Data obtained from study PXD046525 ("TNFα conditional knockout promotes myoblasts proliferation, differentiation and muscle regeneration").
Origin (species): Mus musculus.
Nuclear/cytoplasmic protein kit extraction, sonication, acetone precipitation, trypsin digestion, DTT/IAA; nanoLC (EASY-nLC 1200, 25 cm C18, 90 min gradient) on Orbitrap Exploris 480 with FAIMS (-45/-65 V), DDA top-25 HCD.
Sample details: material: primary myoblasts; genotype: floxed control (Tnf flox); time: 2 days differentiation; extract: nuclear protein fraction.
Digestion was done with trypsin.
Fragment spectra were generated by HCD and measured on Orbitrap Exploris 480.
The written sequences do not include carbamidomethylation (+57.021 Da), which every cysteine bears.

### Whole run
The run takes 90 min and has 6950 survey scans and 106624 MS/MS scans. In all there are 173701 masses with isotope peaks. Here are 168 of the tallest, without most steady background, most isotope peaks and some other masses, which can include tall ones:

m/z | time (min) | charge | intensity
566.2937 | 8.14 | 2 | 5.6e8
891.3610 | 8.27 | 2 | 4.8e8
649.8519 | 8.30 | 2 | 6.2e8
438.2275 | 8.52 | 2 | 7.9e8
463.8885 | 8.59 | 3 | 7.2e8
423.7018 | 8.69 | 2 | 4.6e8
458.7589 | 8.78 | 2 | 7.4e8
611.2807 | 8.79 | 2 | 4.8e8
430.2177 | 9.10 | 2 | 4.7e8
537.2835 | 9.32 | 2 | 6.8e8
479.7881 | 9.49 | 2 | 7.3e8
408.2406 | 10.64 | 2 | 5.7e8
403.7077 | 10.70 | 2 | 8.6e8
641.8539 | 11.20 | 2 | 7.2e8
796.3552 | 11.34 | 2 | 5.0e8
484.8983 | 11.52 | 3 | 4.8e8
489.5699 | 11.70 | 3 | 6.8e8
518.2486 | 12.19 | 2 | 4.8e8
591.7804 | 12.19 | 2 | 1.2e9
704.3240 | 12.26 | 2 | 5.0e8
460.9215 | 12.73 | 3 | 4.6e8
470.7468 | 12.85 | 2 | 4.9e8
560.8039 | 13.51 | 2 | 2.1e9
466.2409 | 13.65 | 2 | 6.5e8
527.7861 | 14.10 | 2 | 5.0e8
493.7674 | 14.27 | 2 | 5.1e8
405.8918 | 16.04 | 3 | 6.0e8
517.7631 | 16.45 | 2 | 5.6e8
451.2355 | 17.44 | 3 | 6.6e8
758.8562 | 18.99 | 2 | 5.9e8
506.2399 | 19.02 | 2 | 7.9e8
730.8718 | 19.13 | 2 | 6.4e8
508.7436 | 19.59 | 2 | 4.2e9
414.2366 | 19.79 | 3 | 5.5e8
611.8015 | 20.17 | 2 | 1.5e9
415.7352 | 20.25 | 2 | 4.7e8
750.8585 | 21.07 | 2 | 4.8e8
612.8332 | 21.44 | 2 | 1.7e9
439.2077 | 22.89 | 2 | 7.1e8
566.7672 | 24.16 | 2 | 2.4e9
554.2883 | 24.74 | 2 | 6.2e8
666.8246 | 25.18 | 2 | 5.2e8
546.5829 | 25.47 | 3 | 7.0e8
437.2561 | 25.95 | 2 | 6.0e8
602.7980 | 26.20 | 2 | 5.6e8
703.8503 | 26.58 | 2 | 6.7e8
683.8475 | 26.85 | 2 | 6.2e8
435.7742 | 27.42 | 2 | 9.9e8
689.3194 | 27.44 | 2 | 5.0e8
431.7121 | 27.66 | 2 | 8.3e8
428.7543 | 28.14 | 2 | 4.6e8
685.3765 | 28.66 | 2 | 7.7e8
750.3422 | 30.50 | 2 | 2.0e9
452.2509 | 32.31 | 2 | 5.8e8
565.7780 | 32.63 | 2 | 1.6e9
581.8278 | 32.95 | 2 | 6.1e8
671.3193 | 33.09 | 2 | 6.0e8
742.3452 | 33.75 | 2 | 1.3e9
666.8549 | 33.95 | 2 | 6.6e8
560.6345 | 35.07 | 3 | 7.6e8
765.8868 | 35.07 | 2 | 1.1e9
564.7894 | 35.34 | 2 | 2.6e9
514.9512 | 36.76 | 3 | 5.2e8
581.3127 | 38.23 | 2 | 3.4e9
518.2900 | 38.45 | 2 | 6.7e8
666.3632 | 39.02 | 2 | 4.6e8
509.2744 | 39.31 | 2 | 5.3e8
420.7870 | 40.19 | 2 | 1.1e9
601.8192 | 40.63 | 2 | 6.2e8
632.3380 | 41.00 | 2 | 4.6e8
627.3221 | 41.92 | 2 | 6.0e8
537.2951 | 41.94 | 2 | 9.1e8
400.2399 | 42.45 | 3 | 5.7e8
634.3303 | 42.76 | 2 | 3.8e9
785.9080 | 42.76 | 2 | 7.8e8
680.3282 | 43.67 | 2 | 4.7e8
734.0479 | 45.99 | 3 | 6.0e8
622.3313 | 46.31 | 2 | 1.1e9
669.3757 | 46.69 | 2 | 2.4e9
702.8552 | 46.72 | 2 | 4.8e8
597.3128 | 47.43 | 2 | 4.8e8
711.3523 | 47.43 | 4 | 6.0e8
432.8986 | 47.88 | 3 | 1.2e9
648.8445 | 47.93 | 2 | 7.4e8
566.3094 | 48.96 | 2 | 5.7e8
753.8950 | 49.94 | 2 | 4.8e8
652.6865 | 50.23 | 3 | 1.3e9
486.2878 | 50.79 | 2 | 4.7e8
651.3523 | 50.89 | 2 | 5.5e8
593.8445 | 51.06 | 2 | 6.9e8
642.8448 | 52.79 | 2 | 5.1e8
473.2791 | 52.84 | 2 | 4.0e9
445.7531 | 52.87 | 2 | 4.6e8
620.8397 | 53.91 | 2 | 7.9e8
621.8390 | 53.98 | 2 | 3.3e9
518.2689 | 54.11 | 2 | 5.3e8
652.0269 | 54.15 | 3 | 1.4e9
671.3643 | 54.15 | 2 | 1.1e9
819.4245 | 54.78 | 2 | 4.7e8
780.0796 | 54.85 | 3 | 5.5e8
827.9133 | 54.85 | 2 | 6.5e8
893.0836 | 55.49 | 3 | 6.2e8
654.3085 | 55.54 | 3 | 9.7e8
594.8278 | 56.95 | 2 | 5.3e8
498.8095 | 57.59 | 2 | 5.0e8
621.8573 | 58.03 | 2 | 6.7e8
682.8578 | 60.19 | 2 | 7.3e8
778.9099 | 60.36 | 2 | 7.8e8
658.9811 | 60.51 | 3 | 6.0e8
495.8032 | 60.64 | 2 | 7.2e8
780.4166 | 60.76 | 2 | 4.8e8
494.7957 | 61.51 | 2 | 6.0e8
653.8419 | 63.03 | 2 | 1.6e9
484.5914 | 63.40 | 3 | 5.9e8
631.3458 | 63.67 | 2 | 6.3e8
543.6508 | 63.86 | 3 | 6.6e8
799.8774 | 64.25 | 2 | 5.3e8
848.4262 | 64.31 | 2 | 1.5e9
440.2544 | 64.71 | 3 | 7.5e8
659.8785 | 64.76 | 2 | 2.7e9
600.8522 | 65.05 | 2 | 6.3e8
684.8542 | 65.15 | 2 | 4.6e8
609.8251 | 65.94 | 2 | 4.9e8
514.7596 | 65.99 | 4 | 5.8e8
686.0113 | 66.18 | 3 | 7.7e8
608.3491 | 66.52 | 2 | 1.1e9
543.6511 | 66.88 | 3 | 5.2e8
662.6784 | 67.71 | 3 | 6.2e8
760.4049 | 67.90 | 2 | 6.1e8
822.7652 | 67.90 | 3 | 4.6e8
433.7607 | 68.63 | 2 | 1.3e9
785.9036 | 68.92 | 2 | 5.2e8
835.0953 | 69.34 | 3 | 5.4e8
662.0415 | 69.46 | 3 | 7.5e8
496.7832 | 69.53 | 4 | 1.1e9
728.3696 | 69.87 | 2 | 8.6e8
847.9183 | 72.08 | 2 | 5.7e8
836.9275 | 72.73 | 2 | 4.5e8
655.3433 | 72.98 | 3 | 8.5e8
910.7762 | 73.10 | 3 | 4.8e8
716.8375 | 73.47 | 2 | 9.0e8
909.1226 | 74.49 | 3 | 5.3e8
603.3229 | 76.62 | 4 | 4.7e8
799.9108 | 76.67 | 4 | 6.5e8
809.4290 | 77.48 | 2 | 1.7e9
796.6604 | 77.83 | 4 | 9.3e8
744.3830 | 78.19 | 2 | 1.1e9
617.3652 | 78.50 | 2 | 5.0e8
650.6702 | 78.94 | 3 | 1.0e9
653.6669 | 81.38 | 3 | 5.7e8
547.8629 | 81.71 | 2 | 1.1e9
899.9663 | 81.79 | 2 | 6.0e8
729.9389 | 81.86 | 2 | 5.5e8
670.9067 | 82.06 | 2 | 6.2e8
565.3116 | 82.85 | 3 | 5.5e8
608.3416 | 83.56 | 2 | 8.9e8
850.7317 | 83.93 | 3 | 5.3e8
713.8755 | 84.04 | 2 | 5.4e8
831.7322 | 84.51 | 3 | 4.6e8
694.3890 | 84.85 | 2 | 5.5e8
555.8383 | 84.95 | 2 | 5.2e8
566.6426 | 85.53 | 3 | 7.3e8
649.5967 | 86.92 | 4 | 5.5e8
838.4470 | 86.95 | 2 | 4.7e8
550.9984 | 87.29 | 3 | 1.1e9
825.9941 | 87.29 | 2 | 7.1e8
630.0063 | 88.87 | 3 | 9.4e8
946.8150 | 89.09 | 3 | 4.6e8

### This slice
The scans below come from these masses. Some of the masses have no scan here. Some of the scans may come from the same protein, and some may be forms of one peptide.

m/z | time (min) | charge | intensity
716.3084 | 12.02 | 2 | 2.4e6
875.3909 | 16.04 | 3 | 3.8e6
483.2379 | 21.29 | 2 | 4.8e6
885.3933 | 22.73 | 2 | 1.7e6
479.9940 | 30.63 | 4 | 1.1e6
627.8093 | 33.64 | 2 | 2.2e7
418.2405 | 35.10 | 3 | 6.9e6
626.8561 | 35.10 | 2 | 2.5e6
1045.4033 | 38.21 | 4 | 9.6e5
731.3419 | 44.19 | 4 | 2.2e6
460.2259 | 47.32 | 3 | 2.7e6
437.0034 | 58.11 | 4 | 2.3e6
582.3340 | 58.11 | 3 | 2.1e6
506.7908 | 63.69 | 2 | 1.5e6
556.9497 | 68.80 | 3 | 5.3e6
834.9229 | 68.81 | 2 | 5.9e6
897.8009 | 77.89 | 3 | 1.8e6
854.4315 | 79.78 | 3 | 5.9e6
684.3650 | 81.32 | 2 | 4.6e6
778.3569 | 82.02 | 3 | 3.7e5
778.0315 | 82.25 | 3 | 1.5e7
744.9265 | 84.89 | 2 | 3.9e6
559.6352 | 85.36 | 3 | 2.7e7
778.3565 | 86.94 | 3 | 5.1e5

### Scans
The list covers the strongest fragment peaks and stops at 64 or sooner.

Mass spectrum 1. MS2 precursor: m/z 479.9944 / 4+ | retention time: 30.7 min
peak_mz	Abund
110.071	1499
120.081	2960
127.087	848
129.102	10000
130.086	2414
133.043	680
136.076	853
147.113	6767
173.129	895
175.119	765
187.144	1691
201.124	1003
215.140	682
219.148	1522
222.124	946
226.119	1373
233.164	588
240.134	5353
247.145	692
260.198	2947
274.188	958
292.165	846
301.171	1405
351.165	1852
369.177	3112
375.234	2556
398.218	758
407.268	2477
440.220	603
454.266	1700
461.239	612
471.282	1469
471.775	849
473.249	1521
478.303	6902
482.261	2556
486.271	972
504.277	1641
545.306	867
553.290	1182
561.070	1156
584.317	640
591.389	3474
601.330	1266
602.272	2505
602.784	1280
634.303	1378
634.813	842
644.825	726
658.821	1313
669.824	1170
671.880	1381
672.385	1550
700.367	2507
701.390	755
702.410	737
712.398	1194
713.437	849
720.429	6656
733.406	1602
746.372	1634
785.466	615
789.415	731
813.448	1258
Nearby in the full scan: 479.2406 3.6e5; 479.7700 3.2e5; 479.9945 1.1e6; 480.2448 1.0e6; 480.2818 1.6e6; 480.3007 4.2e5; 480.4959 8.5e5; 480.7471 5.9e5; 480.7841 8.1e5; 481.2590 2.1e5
ID: LFHSVCESKDLPETVR, confident
Annotation:
120.081: imm. F
375.234: y_3
602.272: b_10++
504.277: y_4
110.071: imm. H
301.171: y_5++
658.821: b_11++
601.330: y_5
486.271: y_4-H2O
274.188: y_2
292.165: y_5-H2O++
175.119: y_1
398.218: b_3
133.043: imm. C(cam)
584.317: b_5
233.164: a_2

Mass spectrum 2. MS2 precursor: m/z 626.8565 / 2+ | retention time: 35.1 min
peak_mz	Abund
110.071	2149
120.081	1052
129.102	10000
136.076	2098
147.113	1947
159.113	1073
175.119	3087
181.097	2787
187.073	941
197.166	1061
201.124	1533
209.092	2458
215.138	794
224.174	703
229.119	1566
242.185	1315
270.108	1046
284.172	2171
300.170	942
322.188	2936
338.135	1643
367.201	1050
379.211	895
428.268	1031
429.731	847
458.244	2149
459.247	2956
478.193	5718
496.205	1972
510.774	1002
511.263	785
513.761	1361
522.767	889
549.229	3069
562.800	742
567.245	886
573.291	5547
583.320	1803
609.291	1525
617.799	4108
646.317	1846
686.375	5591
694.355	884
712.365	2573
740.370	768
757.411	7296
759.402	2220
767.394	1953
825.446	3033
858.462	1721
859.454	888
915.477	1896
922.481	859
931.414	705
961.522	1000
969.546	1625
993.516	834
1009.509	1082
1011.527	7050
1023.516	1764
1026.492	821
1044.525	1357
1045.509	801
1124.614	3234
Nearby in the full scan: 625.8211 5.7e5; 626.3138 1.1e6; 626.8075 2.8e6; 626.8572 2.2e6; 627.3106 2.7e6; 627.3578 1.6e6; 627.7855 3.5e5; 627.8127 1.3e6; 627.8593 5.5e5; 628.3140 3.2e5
ID: KLWIEGIEHK, confident
Annotation:
129.102: y_1-H2O
1011.527: y_8
1124.614: y_9
825.446: y_7
712.365: y_6
284.172: y_2
110.071: imm. H
147.113: y_1
583.320: y_5
969.546: b_8
242.185: b_2
428.268: b_3
694.355: y_6-H2O
993.516: y_8-H2O
562.800: y_9++
224.174: b_2-H2O

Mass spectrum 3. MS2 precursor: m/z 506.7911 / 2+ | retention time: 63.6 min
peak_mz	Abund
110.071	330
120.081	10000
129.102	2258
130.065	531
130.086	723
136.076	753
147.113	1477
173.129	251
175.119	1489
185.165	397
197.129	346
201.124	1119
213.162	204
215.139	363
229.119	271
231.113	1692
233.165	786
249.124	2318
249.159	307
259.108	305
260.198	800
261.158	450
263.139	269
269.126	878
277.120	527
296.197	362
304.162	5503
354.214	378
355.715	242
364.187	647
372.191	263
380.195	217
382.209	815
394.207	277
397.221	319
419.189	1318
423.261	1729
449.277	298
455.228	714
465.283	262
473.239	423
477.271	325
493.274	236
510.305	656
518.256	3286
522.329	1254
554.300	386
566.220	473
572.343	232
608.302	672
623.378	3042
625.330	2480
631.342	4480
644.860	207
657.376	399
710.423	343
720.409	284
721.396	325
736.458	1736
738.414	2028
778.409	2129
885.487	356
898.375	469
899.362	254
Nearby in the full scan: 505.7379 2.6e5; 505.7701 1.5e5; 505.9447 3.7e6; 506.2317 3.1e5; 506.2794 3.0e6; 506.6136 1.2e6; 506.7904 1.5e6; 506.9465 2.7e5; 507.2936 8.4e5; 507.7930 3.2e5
ID: EFLTVYIK, confident
Annotation:
120.081: imm. F
623.378: y_5
249.124: a_2
129.102: y_1-H2O
736.458: y_6
423.261: y_3
147.113: y_1
522.329: y_4
260.198: y_2
136.076: imm. Y
130.086: y_1-NH3
364.187: internal-TVY
277.120: b_2
473.239: b_4-H2O
477.271: internal-LTVY
259.108: b_2-H2O
372.191: b_3-H2O
Looks chimeric with: DLKPGNIFLVDER (3+), giving y_1 175.119, b_2 229.119, y_2 304.162, y_3 419.189, y_4 518.256, b_6 625.330, y_5 631.342, b_7 738.414, y_6 778.409, b_8 885.487

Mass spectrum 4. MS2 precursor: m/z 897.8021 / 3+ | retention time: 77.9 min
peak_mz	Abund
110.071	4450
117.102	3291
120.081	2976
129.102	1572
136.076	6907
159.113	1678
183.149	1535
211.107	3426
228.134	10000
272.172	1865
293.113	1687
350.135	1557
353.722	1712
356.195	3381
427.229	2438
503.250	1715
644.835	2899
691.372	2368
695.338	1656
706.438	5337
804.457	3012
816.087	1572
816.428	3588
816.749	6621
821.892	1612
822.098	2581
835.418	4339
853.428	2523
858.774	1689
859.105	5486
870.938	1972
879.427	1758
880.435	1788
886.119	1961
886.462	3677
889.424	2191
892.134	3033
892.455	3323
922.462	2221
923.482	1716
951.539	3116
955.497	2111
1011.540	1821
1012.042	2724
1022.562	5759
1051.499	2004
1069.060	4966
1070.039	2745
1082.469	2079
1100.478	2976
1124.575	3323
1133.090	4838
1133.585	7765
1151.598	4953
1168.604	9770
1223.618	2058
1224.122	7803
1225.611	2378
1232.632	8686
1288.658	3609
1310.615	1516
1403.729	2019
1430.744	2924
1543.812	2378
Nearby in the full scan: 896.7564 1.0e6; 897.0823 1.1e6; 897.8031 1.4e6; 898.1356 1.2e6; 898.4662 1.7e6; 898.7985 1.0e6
ID: VQQAQDLDHIIAAHEAFLNTITSR, confident
Annotation:
228.134: b_2
1168.604: y_21++
1232.632: y_22++
1224.122: y_22-NH3++
1133.585: y_10-H2O
1022.562: y_9
1069.060: y_19++
1151.598: y_10
1133.090: y_20++
110.071: imm. H
835.418: b_15++
1288.658: y_11
211.107: b_2-NH3
356.195: b_3
1124.575: y_20-NH3++
804.457: y_7
120.081: imm. F
1430.744: y_13
644.835: y_11++
1012.042: y_18++ isotope
427.229: b_4
1543.812: y_14
691.372: y_6
1223.618: y_22-H2O++
1403.729: b_13
870.938: b_16++
1011.540: y_18++

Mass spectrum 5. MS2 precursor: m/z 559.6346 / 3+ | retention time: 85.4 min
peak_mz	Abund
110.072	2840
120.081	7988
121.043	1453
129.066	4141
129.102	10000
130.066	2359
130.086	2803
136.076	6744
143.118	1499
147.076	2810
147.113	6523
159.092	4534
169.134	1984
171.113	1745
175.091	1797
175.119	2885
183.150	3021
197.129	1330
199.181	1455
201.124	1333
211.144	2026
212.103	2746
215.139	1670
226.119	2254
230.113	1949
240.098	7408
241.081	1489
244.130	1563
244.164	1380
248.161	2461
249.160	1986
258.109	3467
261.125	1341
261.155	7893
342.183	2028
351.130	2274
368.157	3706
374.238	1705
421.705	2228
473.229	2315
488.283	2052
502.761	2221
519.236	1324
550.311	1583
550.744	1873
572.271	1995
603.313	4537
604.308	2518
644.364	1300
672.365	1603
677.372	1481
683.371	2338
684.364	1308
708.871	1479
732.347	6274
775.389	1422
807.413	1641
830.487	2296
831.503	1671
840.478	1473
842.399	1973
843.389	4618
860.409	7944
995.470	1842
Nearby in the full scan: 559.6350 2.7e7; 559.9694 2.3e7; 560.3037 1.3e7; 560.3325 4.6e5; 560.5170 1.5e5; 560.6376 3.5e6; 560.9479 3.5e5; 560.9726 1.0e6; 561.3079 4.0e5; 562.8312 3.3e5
ID: unidentified

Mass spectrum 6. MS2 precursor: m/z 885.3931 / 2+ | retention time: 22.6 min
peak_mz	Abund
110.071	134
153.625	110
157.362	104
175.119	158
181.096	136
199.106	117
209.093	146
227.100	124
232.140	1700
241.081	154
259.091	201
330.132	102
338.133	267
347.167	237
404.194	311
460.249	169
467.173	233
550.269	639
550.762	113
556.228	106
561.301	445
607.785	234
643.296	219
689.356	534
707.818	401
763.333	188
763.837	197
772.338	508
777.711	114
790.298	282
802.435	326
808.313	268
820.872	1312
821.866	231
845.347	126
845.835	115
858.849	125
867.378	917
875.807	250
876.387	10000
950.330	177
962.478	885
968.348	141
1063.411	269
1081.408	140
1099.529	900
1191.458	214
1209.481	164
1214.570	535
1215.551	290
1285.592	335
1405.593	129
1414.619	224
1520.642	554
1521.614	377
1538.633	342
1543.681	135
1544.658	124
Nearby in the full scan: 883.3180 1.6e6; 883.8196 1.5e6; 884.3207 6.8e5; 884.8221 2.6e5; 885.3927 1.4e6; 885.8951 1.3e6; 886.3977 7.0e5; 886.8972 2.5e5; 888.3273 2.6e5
ID: EPEEADHCIQTLDGR, confident
Annotation:
876.387: prec-H2O++
232.140: y_2
820.872: y_14++
1099.529: y_9
962.478: y_8
550.269: y_9++
1520.642: b_13-H2O
1214.570: y_10
689.356: y_6
772.338: y_13++
561.301: y_5
707.818: y_12++
1521.614: b_13-NH3
1538.633: b_13
1285.592: y_11
802.435: y_7
790.298: b_7-H2O
1063.411: b_9-H2O
808.313: b_7
338.133: b_3-H2O
347.167: y_3
607.785: y_10++
467.173: b_4-H2O
1414.619: y_12
643.296: y_11++
1191.458: b_10-H2O
259.091: internal-EE
763.837: y_13-NH3++
763.333: y_13-H2O++
950.330: b_8-H2O
460.249: y_4
1209.481: b_10
175.119: y_1
241.081: internal-EE-H2O
209.093: b_2-H2O
968.348: b_8
1081.408: b_9
1543.681: y_13
110.071: imm. H
1405.593: b_12-H2O
227.100: b_2
199.106: a_2
556.228: b_5
330.132: internal-EEA

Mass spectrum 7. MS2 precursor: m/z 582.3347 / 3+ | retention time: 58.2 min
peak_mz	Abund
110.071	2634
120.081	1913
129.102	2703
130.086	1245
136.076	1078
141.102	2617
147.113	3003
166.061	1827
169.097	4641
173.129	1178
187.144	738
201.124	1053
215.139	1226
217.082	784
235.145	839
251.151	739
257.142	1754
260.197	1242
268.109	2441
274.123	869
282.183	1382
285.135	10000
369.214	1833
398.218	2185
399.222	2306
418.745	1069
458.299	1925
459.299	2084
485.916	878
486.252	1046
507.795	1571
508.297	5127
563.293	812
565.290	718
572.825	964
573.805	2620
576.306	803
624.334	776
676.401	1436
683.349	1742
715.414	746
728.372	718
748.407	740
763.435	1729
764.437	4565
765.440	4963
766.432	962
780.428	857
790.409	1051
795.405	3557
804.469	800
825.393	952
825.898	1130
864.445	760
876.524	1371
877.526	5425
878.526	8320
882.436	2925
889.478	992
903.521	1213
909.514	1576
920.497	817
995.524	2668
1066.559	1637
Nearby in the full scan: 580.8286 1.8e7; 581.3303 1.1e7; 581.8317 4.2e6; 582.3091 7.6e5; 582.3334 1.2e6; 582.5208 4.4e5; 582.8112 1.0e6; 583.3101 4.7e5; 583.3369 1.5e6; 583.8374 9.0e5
ID: KMNLHLVLIEELHR, probable
Annotation:
110.071: imm. H
369.214: b_6++
683.349: y_5
909.514: y_7
418.745: b_7++
624.334: b_5
Looks chimeric with: FHISAFPTLK (2+), giving y_1 147.113, y_2 260.197, b_2 285.135, b_3 398.218, y_4 458.299, y_6 676.401, y_7 763.435, y_8 876.524

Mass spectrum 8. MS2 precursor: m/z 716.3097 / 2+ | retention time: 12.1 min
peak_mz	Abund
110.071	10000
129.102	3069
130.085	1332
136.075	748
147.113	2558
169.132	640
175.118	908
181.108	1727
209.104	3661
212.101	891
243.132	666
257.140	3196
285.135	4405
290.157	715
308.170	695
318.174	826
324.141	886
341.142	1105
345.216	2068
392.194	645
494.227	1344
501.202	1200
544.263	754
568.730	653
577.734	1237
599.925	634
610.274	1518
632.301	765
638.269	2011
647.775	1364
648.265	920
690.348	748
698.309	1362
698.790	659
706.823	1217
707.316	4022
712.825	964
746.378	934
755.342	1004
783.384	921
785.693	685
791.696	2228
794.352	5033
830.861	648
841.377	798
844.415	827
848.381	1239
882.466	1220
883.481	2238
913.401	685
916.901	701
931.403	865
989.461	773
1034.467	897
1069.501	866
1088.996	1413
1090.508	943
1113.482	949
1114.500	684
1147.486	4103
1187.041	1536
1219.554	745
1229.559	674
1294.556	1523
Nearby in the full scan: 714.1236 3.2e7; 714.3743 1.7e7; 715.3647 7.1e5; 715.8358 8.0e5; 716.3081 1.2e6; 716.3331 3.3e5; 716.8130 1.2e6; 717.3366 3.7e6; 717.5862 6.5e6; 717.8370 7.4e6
ID: HFSEHPSMSNMK, confident
Annotation:
110.071: imm. H
794.352: y_7
285.135: b_2
1147.486: y_10
707.316: prec-H2O++
257.140: a_2
129.102: y_1-H2O
147.113: y_1
638.269: b_5
1294.556: y_11
610.274: y_5
647.775: y_11++
130.085: y_1-NH3
577.734: b_10++
501.202: b_4
931.403: y_8
913.401: y_8-H2O
568.730: b_10-H2O++
392.194: y_3

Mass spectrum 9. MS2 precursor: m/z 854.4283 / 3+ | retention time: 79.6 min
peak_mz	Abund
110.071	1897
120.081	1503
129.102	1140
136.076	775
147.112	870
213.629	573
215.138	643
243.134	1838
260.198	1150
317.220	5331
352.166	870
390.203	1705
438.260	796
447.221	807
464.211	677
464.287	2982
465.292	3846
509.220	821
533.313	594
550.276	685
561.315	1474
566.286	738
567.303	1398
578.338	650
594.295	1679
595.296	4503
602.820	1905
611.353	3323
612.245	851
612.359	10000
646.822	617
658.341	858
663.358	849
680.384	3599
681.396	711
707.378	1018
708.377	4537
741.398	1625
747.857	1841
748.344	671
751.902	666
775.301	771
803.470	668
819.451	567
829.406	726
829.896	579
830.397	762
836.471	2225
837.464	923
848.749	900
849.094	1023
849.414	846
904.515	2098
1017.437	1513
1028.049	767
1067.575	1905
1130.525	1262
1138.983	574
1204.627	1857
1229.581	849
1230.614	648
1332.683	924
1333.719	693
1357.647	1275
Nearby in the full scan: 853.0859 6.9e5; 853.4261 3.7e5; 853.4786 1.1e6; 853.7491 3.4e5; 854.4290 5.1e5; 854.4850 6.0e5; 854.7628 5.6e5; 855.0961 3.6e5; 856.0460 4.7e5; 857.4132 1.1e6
ID: CDRDLDELIVQHYTELTTAIR, probable
Annotation:
904.515: y_8
602.820: y_10++
1067.575: y_9
110.071: imm. H
1204.627: y_10
747.857: b_12++
594.295: y_10-NH3++
1017.437: b_8
1357.647: b_11
1130.525: b_9
707.378: y_12-H2O++
1332.683: y_11
848.749: prec-NH3+++
658.341: y_11-NH3++
1229.581: b_10
509.220: b_8++
136.076: imm. Y
775.301: b_6
803.470: y_7

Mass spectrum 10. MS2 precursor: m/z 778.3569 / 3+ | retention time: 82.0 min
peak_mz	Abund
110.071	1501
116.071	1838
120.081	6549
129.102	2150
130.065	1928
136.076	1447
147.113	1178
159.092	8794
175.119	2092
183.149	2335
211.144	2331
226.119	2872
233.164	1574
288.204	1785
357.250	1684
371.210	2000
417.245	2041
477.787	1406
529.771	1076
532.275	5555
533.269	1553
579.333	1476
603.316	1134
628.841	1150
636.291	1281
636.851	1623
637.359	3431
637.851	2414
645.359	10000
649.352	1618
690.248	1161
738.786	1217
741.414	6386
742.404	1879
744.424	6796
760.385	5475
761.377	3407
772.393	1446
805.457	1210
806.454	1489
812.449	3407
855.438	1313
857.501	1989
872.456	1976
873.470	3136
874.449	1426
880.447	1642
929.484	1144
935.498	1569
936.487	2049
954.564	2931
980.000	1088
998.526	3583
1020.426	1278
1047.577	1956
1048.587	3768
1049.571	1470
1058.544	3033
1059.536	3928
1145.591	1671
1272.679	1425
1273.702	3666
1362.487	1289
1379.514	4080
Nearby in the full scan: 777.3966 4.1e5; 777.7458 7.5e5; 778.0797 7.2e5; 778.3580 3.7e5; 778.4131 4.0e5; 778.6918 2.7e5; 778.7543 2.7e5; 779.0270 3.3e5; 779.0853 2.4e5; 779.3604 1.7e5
ID: NMFHPMDFEDDPLVLN[+0.9840]EIR, confident
Annotation:
645.359: y_5
744.424: y_6
120.081: imm. F
532.275: y_4
1379.514: b_11
954.564: y_8
175.119: y_1
417.245: y_3
857.501: y_7
288.204: y_2
110.071: imm. H
477.787: y_8++
1362.487: b_11-NH3
1020.426: b_8
738.786: b_12++
690.248: b_11++

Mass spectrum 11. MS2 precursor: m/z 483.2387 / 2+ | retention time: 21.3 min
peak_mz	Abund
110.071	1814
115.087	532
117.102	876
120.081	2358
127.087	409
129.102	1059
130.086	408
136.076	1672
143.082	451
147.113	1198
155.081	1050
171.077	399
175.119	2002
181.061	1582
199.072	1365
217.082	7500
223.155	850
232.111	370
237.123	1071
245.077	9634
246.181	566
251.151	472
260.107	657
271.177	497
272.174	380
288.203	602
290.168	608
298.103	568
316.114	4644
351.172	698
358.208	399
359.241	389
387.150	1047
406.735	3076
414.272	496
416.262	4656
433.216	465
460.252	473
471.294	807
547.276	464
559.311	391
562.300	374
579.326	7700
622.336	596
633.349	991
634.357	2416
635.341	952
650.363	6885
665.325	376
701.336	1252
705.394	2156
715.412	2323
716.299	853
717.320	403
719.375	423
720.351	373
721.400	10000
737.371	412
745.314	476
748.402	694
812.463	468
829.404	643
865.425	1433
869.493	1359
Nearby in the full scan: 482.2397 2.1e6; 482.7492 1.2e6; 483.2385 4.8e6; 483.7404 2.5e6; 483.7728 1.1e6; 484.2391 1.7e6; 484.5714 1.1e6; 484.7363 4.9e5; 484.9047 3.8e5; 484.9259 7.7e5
ID: DEAAYGALR, confident
Annotation:
721.400: y_7
245.077: b_2
579.326: y_5
217.082: a_2
650.363: y_6
416.262: y_4
316.114: b_3
175.119: y_1
136.076: imm. Y
387.150: b_4
290.168: y_5++
288.203: y_2
298.103: b_3-H2O
115.087: internal-AA-CO
271.177: y_2-NH3
143.082: internal-AA
359.241: y_3
562.300: y_5-NH3
Looks chimeric with: VCAYGPGLK (2+), giving y_1 147.113, b_2 260.107, y_4 414.272, y_5 471.294, y_6 634.357, y_7 705.394, y_8 865.425

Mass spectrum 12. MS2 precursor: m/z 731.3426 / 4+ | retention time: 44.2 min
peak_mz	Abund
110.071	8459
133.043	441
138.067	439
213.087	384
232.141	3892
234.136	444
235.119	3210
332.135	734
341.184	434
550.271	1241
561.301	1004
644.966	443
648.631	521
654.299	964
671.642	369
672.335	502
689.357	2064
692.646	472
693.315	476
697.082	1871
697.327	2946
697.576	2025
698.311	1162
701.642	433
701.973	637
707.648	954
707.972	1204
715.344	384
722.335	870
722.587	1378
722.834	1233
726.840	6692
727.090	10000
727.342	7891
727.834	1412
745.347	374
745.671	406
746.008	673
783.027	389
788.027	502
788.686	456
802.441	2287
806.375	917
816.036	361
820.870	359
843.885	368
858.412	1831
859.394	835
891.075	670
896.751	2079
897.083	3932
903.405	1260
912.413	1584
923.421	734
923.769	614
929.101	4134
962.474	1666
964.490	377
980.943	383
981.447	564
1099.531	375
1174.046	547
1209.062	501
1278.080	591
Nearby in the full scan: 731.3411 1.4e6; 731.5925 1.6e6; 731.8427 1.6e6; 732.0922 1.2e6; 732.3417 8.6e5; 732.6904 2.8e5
Against scan 6, the neutral mass is about 1152.57 Da heavier. The peaks in common include scan 6's y_2, y_5, y_6, y_7, y_8, y_9, y_9++ and y_14++.
ID: HPDGVASVSFREPEEADHCIQTLDGR, probable
Annotation:
727.090: prec-NH3++++
110.071: imm. H
727.342: prec-NH3++++ isotope
726.840: prec-H2O++++
929.101: y_25+++
897.083: y_24+++ isotope
232.141: y_2
235.119: b_2
697.327: y_25++++ isotope
802.441: y_7
896.751: y_24+++
689.357: y_6
697.576: y_25++++ 2nd isotope
697.082: y_25++++
858.412: y_23+++
962.474: y_8
912.413: b_17++
903.405: b_17-H2O++
550.271: y_9++
561.301: y_5
654.299: b_18+++
707.648: b_19+++
806.375: y_21+++
859.394: b_23+++
332.135: b_3-H2O
981.447: b_18++ isotope
788.027: b_21+++
672.335: y_6-NH3
1209.062: y_21++
133.043: imm. C(cam)
213.087: internal-PD
980.943: b_18++
1099.531: y_9
745.347: b_20+++
820.870: y_14++

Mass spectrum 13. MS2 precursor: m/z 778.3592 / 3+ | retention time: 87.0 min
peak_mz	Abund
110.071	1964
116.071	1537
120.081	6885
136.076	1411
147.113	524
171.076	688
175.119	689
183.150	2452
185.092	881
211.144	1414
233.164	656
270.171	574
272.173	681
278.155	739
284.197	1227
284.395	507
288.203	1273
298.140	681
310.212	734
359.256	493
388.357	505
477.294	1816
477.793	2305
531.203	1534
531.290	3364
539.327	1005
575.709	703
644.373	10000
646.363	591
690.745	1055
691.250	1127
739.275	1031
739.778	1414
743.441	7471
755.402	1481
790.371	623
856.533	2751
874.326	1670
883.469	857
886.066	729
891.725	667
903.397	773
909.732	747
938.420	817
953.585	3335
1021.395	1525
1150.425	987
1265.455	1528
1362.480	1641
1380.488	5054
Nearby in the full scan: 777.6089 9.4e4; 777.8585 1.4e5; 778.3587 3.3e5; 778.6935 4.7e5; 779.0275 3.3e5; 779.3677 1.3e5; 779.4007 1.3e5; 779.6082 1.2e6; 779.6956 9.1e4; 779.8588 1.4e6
ID: N[+0.9840]MFHPMDFEDDPLVLNEIR, confident
Annotation:
644.373: y_5
743.441: y_6
120.081: imm. F
1380.488: b_11
531.290: y_4
953.585: y_8
856.533: y_7
183.150: internal-PL-CO
110.071: imm. H
477.294: y_8++
874.326: b_7
1362.480: b_11-H2O
531.203: b_4
1265.455: b_10
1021.395: b_8
211.144: internal-PL
739.778: b_12++ isotope
288.203: y_2
691.250: b_11++ isotope
690.745: b_11++
739.275: b_12++
1150.425: b_9
310.212: internal-PLV
175.119: y_1

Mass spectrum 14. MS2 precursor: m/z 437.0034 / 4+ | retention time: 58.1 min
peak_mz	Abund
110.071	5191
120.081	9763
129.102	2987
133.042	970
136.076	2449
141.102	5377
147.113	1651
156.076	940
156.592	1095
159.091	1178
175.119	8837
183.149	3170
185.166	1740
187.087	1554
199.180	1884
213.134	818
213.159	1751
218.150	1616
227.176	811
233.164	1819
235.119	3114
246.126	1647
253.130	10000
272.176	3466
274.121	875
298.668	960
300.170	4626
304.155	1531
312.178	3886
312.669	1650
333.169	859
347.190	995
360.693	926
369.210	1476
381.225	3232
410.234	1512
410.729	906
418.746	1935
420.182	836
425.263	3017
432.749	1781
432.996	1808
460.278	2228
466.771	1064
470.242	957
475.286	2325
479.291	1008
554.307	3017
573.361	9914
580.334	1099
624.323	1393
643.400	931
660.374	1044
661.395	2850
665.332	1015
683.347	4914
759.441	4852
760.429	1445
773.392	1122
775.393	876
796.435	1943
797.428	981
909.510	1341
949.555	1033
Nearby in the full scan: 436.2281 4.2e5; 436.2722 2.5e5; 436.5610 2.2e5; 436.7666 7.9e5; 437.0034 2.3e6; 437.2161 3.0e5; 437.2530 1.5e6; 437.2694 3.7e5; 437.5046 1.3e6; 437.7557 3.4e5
The same neutral mass as scan 7, in a different charge state and at about the same time. Shared peaks include that scan's b_5, b_6++, b_7++, y_5 and y_7.
ID: KMNLHLVLIEELHR, confident
Annotation:
175.119: y_1
110.071: imm. H
683.347: y_5
312.178: y_2
425.263: y_3
554.307: y_4
475.286: b_8++
796.435: y_6
418.746: b_7++
432.996: prec-NH3++++ isotope
432.749: prec-NH3++++
312.669: b_5++
304.155: b_5-NH3++
410.234: b_7-NH3++
369.210: b_6++
624.323: b_5
909.510: y_7
156.592: y_2++
466.771: b_8-NH3++
949.555: b_8
665.332: y_5-H2O
470.242: b_4-NH3
360.693: b_6-NH3++
333.169: y_5-H2O++
213.134: y_3++

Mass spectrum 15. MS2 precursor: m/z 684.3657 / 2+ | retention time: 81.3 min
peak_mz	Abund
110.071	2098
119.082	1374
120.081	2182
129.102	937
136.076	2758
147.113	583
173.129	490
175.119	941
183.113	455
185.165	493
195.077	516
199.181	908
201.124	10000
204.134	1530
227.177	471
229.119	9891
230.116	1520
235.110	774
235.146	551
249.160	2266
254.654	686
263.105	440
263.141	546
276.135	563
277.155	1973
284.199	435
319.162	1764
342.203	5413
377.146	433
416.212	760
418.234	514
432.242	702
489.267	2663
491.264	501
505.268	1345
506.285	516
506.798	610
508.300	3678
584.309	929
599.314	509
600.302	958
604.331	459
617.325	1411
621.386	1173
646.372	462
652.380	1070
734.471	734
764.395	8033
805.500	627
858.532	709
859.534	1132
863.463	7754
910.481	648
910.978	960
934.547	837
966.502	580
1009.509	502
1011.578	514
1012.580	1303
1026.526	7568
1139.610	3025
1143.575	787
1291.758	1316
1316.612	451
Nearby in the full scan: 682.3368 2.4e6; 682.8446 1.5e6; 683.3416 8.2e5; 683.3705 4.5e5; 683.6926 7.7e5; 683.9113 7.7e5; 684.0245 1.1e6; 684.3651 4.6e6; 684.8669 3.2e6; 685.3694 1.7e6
ID: DILYVFQGIDGK, confident
Annotation:
201.124: a_2
229.119: b_2
764.395: y_7
863.463: y_8
1026.526: y_9
342.203: b_3
1139.610: y_10
136.076: imm. Y
489.267: y_5
249.160: internal-LY-CO
120.081: imm. F
277.155: internal-LY
319.162: y_3
204.134: y_2
617.325: y_6
505.268: b_4
600.302: y_6-NH3
129.102: y_1-H2O
199.181: internal-IL-CO
432.242: y_4
147.113: y_1
276.135: internal-FQ
235.146: internal-YV-CO
263.141: internal-YV
599.314: y_6-H2O
1009.509: y_9-NH3
227.177: internal-IL
604.331: b_5

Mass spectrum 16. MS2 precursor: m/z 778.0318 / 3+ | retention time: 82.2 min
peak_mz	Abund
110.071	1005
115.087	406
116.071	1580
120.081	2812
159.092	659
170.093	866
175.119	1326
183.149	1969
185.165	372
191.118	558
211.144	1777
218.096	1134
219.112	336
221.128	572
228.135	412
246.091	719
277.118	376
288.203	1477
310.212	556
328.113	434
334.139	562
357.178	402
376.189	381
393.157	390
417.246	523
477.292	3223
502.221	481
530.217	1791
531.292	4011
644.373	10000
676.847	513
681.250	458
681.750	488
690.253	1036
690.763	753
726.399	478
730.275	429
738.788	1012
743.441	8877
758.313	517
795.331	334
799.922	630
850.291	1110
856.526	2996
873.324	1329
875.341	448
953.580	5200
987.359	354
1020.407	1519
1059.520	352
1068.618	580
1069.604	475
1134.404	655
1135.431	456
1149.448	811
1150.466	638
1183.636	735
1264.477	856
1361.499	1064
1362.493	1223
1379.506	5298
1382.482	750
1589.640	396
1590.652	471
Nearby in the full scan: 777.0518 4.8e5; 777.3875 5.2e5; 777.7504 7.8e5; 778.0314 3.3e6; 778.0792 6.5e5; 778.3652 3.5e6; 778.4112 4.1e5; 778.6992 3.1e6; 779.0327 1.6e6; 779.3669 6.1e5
Compared with scan 10, this peptide measures about 0.98 Da lighter. Recurring here: scan 10's b_8, b_11, b_11++, b_12++, y_1, y_2 and y_3. Shifted by that mass: that scan's y_4 to 531.292, y_5 to 644.373, y_6 to 743.441, y_7 to 856.526, y_8 to 953.580.
ID: NMFHPMDFEDDPLVLNEIR, confident
Annotation:
644.373: y_5
743.441: y_6
1379.506: b_11
953.580: y_8
531.292: y_4
477.292: y_8++
856.526: y_7
120.081: imm. F
183.149: internal-PL-CO
530.217: b_4
211.144: internal-PL
1020.407: b_8
288.203: y_2
175.119: y_1
1362.493: b_11-H2O isotope
218.096: a_2
1361.499: b_11-H2O
690.253: b_11++
738.788: b_12++
110.071: imm. H
1264.477: b_10
1149.448: b_9
1183.636: y_10
246.091: b_2
310.212: internal-PLV
417.246: y_3
758.313: b_6
681.750: b_11-H2O++ isotope
502.221: a_4
1590.652: b_13 isotope
681.250: b_11-H2O++
328.113: internal-DDP
730.275: b_12-NH3++
228.135: internal-LN
357.178: internal-LNE
1589.640: b_13
393.157: b_3
277.118: internal-FE
795.331: b_13++

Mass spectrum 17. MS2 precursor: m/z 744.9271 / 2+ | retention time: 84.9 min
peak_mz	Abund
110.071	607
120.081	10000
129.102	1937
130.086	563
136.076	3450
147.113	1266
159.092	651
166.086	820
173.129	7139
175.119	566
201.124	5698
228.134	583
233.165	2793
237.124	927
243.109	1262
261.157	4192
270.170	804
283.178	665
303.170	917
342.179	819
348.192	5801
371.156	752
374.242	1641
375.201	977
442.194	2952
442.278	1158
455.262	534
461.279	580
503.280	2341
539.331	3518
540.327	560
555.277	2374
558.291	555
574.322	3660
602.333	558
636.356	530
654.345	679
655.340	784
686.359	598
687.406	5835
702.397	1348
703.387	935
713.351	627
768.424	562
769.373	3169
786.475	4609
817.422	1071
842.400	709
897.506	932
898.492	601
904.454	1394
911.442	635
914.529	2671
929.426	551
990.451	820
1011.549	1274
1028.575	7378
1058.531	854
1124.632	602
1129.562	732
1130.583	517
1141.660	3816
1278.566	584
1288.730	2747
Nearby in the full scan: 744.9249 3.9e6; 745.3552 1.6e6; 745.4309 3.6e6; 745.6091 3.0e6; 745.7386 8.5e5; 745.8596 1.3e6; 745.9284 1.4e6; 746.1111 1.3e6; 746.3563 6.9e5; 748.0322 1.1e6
ID: SIFLNQVLAEINK, confident
Annotation:
120.081: imm. F
1028.575: y_9
173.129: a_2
687.406: y_6
348.192: b_3
201.124: b_2
786.475: y_7
261.157: y_2
1141.660: y_10
574.322: y_5
1288.730: y_11
914.529: y_8
503.280: y_4
129.102: y_1-H2O
374.242: y_3
1011.549: y_9-NH3
147.113: y_1
243.109: internal-NQ
375.201: internal-FLN
703.387: b_6
342.179: internal-NQV
1124.632: y_10-NH3
686.359: b_6-NH3
228.134: internal-LN
461.279: b_4
130.086: y_1-NH3
558.291: b_5-NH3
455.262: internal-LNQV
636.356: y_11-NH3++

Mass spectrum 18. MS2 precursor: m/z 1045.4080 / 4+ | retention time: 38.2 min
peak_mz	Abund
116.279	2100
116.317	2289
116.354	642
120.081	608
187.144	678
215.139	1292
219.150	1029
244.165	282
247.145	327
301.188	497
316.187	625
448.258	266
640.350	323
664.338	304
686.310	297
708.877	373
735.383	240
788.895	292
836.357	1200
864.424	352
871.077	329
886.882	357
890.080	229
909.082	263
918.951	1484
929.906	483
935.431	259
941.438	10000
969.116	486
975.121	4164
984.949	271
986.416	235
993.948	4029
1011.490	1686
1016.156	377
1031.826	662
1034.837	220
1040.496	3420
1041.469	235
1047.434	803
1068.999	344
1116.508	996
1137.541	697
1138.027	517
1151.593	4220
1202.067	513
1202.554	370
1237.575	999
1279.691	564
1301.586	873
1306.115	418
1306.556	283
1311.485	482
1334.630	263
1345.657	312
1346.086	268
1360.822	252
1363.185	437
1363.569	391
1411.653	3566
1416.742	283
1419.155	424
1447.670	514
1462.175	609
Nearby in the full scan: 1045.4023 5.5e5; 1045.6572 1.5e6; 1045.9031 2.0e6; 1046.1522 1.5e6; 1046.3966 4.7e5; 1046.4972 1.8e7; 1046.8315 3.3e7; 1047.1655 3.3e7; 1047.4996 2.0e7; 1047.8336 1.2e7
ID: VFDDDSDDIEEEEEADEKECEDADDKEEDNDIDEK, possible
Annotation:
219.150: a_2
120.081: imm. F
1311.485: y_33+++
247.145: b_2

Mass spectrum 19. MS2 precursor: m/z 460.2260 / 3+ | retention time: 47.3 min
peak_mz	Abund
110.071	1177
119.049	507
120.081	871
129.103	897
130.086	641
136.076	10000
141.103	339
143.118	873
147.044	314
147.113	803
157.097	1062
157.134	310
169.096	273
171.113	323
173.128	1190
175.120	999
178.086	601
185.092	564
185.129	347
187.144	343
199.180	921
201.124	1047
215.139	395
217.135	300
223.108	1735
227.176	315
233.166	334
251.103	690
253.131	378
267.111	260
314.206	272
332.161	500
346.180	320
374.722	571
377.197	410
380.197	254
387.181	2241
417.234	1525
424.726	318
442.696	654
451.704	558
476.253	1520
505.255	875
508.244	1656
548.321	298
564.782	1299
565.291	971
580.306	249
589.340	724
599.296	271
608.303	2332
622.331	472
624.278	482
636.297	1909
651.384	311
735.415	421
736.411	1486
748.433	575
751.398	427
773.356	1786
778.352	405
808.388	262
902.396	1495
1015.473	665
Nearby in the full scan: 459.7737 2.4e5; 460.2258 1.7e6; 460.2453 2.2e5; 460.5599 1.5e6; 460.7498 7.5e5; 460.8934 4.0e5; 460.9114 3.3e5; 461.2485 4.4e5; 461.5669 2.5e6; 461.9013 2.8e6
ID: YSLLEHMQAMR, confident
Annotation:
136.076: imm. Y
608.303: y_10++
387.181: y_6++
636.297: y_5
773.356: y_6
223.108: a_2
508.244: y_8++
902.396: y_7
564.782: y_9++
173.128: internal-SL-CO
110.071: imm. H
201.124: internal-SL
175.120: y_1
199.180: internal-LL-CO
505.255: y_4
251.103: b_2
1015.473: y_8
442.696: y_7-H2O++
451.704: y_7++
377.197: y_3
253.131: y_4++
346.180: b_3-H2O
227.176: internal-LL
314.206: internal-SLL
599.296: y_10-H2O++
267.111: internal-EH
Looks chimeric with: SPFLPTMK (2+), giving y_1 147.113, b_2 185.092, b_3 332.161, y_4 476.253, y_5 589.340, y_6 736.411

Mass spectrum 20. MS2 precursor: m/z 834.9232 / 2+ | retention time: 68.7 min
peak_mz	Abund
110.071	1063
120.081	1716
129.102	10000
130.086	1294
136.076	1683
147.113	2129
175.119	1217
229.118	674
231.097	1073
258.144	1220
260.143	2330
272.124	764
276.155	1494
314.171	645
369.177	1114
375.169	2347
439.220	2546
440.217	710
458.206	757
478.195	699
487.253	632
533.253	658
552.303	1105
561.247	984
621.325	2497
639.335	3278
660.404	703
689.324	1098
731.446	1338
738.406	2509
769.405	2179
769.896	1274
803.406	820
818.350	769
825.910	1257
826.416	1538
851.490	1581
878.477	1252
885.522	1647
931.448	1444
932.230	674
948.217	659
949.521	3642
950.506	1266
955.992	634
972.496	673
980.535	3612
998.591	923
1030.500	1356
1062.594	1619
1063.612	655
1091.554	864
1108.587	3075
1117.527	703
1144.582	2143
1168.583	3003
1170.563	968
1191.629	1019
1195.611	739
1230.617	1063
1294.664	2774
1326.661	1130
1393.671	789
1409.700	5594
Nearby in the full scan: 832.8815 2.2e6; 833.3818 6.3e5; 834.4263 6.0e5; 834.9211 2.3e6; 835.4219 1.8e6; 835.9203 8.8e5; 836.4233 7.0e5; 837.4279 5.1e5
ID: MKDWQEIVSLYEK, confident
Annotation:
129.102: y_1-H2O
1409.700: y_11
980.535: y_8
639.335: y_5
1108.587: y_9
1294.664: y_10
439.220: y_3
738.406: y_6
621.325: y_5-H2O
375.169: b_3
260.143: b_2
769.405: y_12++
147.113: y_1
136.076: imm. Y
851.490: y_7
826.416: prec-NH3++
276.155: y_2
931.448: b_7
1030.500: b_8
130.086: y_1-NH3
825.910: prec-H2O++
258.144: y_2-H2O
552.303: y_4
1230.617: b_10
561.247: b_4
1091.554: y_9-NH3
1393.671: b_11
818.350: b_6
1117.527: b_9
533.253: a_4

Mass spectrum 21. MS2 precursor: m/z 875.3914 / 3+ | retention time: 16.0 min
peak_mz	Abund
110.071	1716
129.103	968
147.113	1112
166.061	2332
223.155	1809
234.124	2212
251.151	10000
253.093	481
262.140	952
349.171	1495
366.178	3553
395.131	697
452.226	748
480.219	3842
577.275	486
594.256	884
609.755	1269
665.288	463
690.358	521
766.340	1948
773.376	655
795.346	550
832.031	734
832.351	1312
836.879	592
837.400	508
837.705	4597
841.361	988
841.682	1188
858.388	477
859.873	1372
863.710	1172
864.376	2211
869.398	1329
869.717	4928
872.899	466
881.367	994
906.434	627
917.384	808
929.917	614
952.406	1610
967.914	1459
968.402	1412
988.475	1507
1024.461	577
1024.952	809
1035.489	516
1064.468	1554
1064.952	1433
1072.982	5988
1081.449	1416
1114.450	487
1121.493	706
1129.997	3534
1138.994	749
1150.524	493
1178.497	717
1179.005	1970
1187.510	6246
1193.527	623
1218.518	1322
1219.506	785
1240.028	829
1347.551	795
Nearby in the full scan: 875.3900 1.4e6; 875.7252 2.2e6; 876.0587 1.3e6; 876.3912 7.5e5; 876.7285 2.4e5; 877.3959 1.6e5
ID: LHDNPLTDENKEHEADTANMSDK, confident
Annotation:
251.151: b_2
1187.510: y_21++
1072.982: b_19++
869.717: prec-NH3+++
480.219: b_4
366.178: b_3
1129.997: y_20++
1179.005: y_21-NH3++
766.340: y_7
223.155: a_2
110.071: imm. H
952.406: y_9
1064.468: b_19-NH3++
349.171: y_3
967.914: y_17++
1081.449: y_10
859.873: y_15++
1218.518: y_11
609.755: y_11++
147.113: y_1
881.367: y_8
129.103: y_1-H2O
262.140: y_2
594.256: y_5
917.384: y_16++
1347.551: y_12
452.226: a_4
1178.497: y_21-H2O++
1121.493: y_20-NH3++
906.434: b_8
929.917: b_16++
836.879: b_14++
795.346: y_14++
690.358: b_6
577.275: b_5
253.093: internal-HD
665.288: y_6

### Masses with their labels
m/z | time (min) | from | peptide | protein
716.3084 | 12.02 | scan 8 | HFSEHPSMSNMK | Htatsf1
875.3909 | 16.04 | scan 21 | LHDNPLTDENKEHEADTANMSDK | Naa15
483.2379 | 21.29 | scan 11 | DEAAYGALR | Psme2
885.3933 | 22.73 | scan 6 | EPEEADHCIQTLDGR | Htatsf1
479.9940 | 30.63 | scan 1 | LFHSVCESKDLPETVR | Naa15
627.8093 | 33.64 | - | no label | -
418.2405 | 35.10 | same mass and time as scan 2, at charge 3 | KLWIEGIEHK | Exoc4
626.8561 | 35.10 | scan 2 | KLWIEGIEHK | Exoc4
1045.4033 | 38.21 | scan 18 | VFDDDSDDIEEEEEADEKECEDADDKEEDNDIDEK (uncertain) | Htatsf1, if the peptide is right
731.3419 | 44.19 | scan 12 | HPDGVASVSFREPEEADHCIQTLDGR | Htatsf1
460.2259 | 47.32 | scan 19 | YSLLEHMQAMR | Tubgcp3
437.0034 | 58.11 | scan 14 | KMNLHLVLIEELHR | Exoc4
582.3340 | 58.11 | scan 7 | KMNLHLVLIEELHR | Exoc4
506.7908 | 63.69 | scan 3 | EFLTVYIK | Exoc4
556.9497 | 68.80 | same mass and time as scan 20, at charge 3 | MKDWQEIVSLYEK | Cdk5rap3
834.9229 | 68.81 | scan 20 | MKDWQEIVSLYEK | Cdk5rap3
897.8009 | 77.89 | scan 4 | VQQAQDLDHIIAAHEAFLNTITSR | Tubgcp3
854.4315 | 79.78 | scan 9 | CDRDLDELIVQHYTELTTAIR | Exoc4
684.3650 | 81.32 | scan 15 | DILYVFQGIDGK | Tubgcp3
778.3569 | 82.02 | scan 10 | NMFHPMDFEDDPLVLN[+0.9840]EIR | Htatsf1
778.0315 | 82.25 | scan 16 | NMFHPMDFEDDPLVLNEIR | Htatsf1
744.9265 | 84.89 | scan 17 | SIFLNQVLAEINK | Exoc4
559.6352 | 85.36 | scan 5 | no label | -
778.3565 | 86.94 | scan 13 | N[+0.9840]MFHPMDFEDDPLVLNEIR | Htatsf1

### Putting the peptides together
- Scans 1 and 21: 2 peptides of N-alpha-acetyltransferase 15, NatA auxiliary subunit (Naa15, Q80UM3). These scans cover residues 568-590 and 715-730 of its 865 residues.
- Scans 2, 3, 7, 9, 14 and 17: 5 peptides of Exocyst complex component 4 (Exoc4, O35382). These scans cover residues 54-74, 113-122, 185-198 and 527-547 of its 975 residues.
- Scans 4, 15 and 19: 3 peptides of Gamma-tubulin complex component 3 (Tubgcp3, P58854). These scans cover residues 251-262, 551-561 and 736-759 of its 905 residues.
- Scans 6, 8, 10, 12, 13 and 16: 4 peptides of 17S U2 SnRNP complex component HTATSF1 (Htatsf1, Q8BGC0). These scans cover residues 271-289, 311-336 and 402-413 of its 757 residues. Scan 18 may belong here too.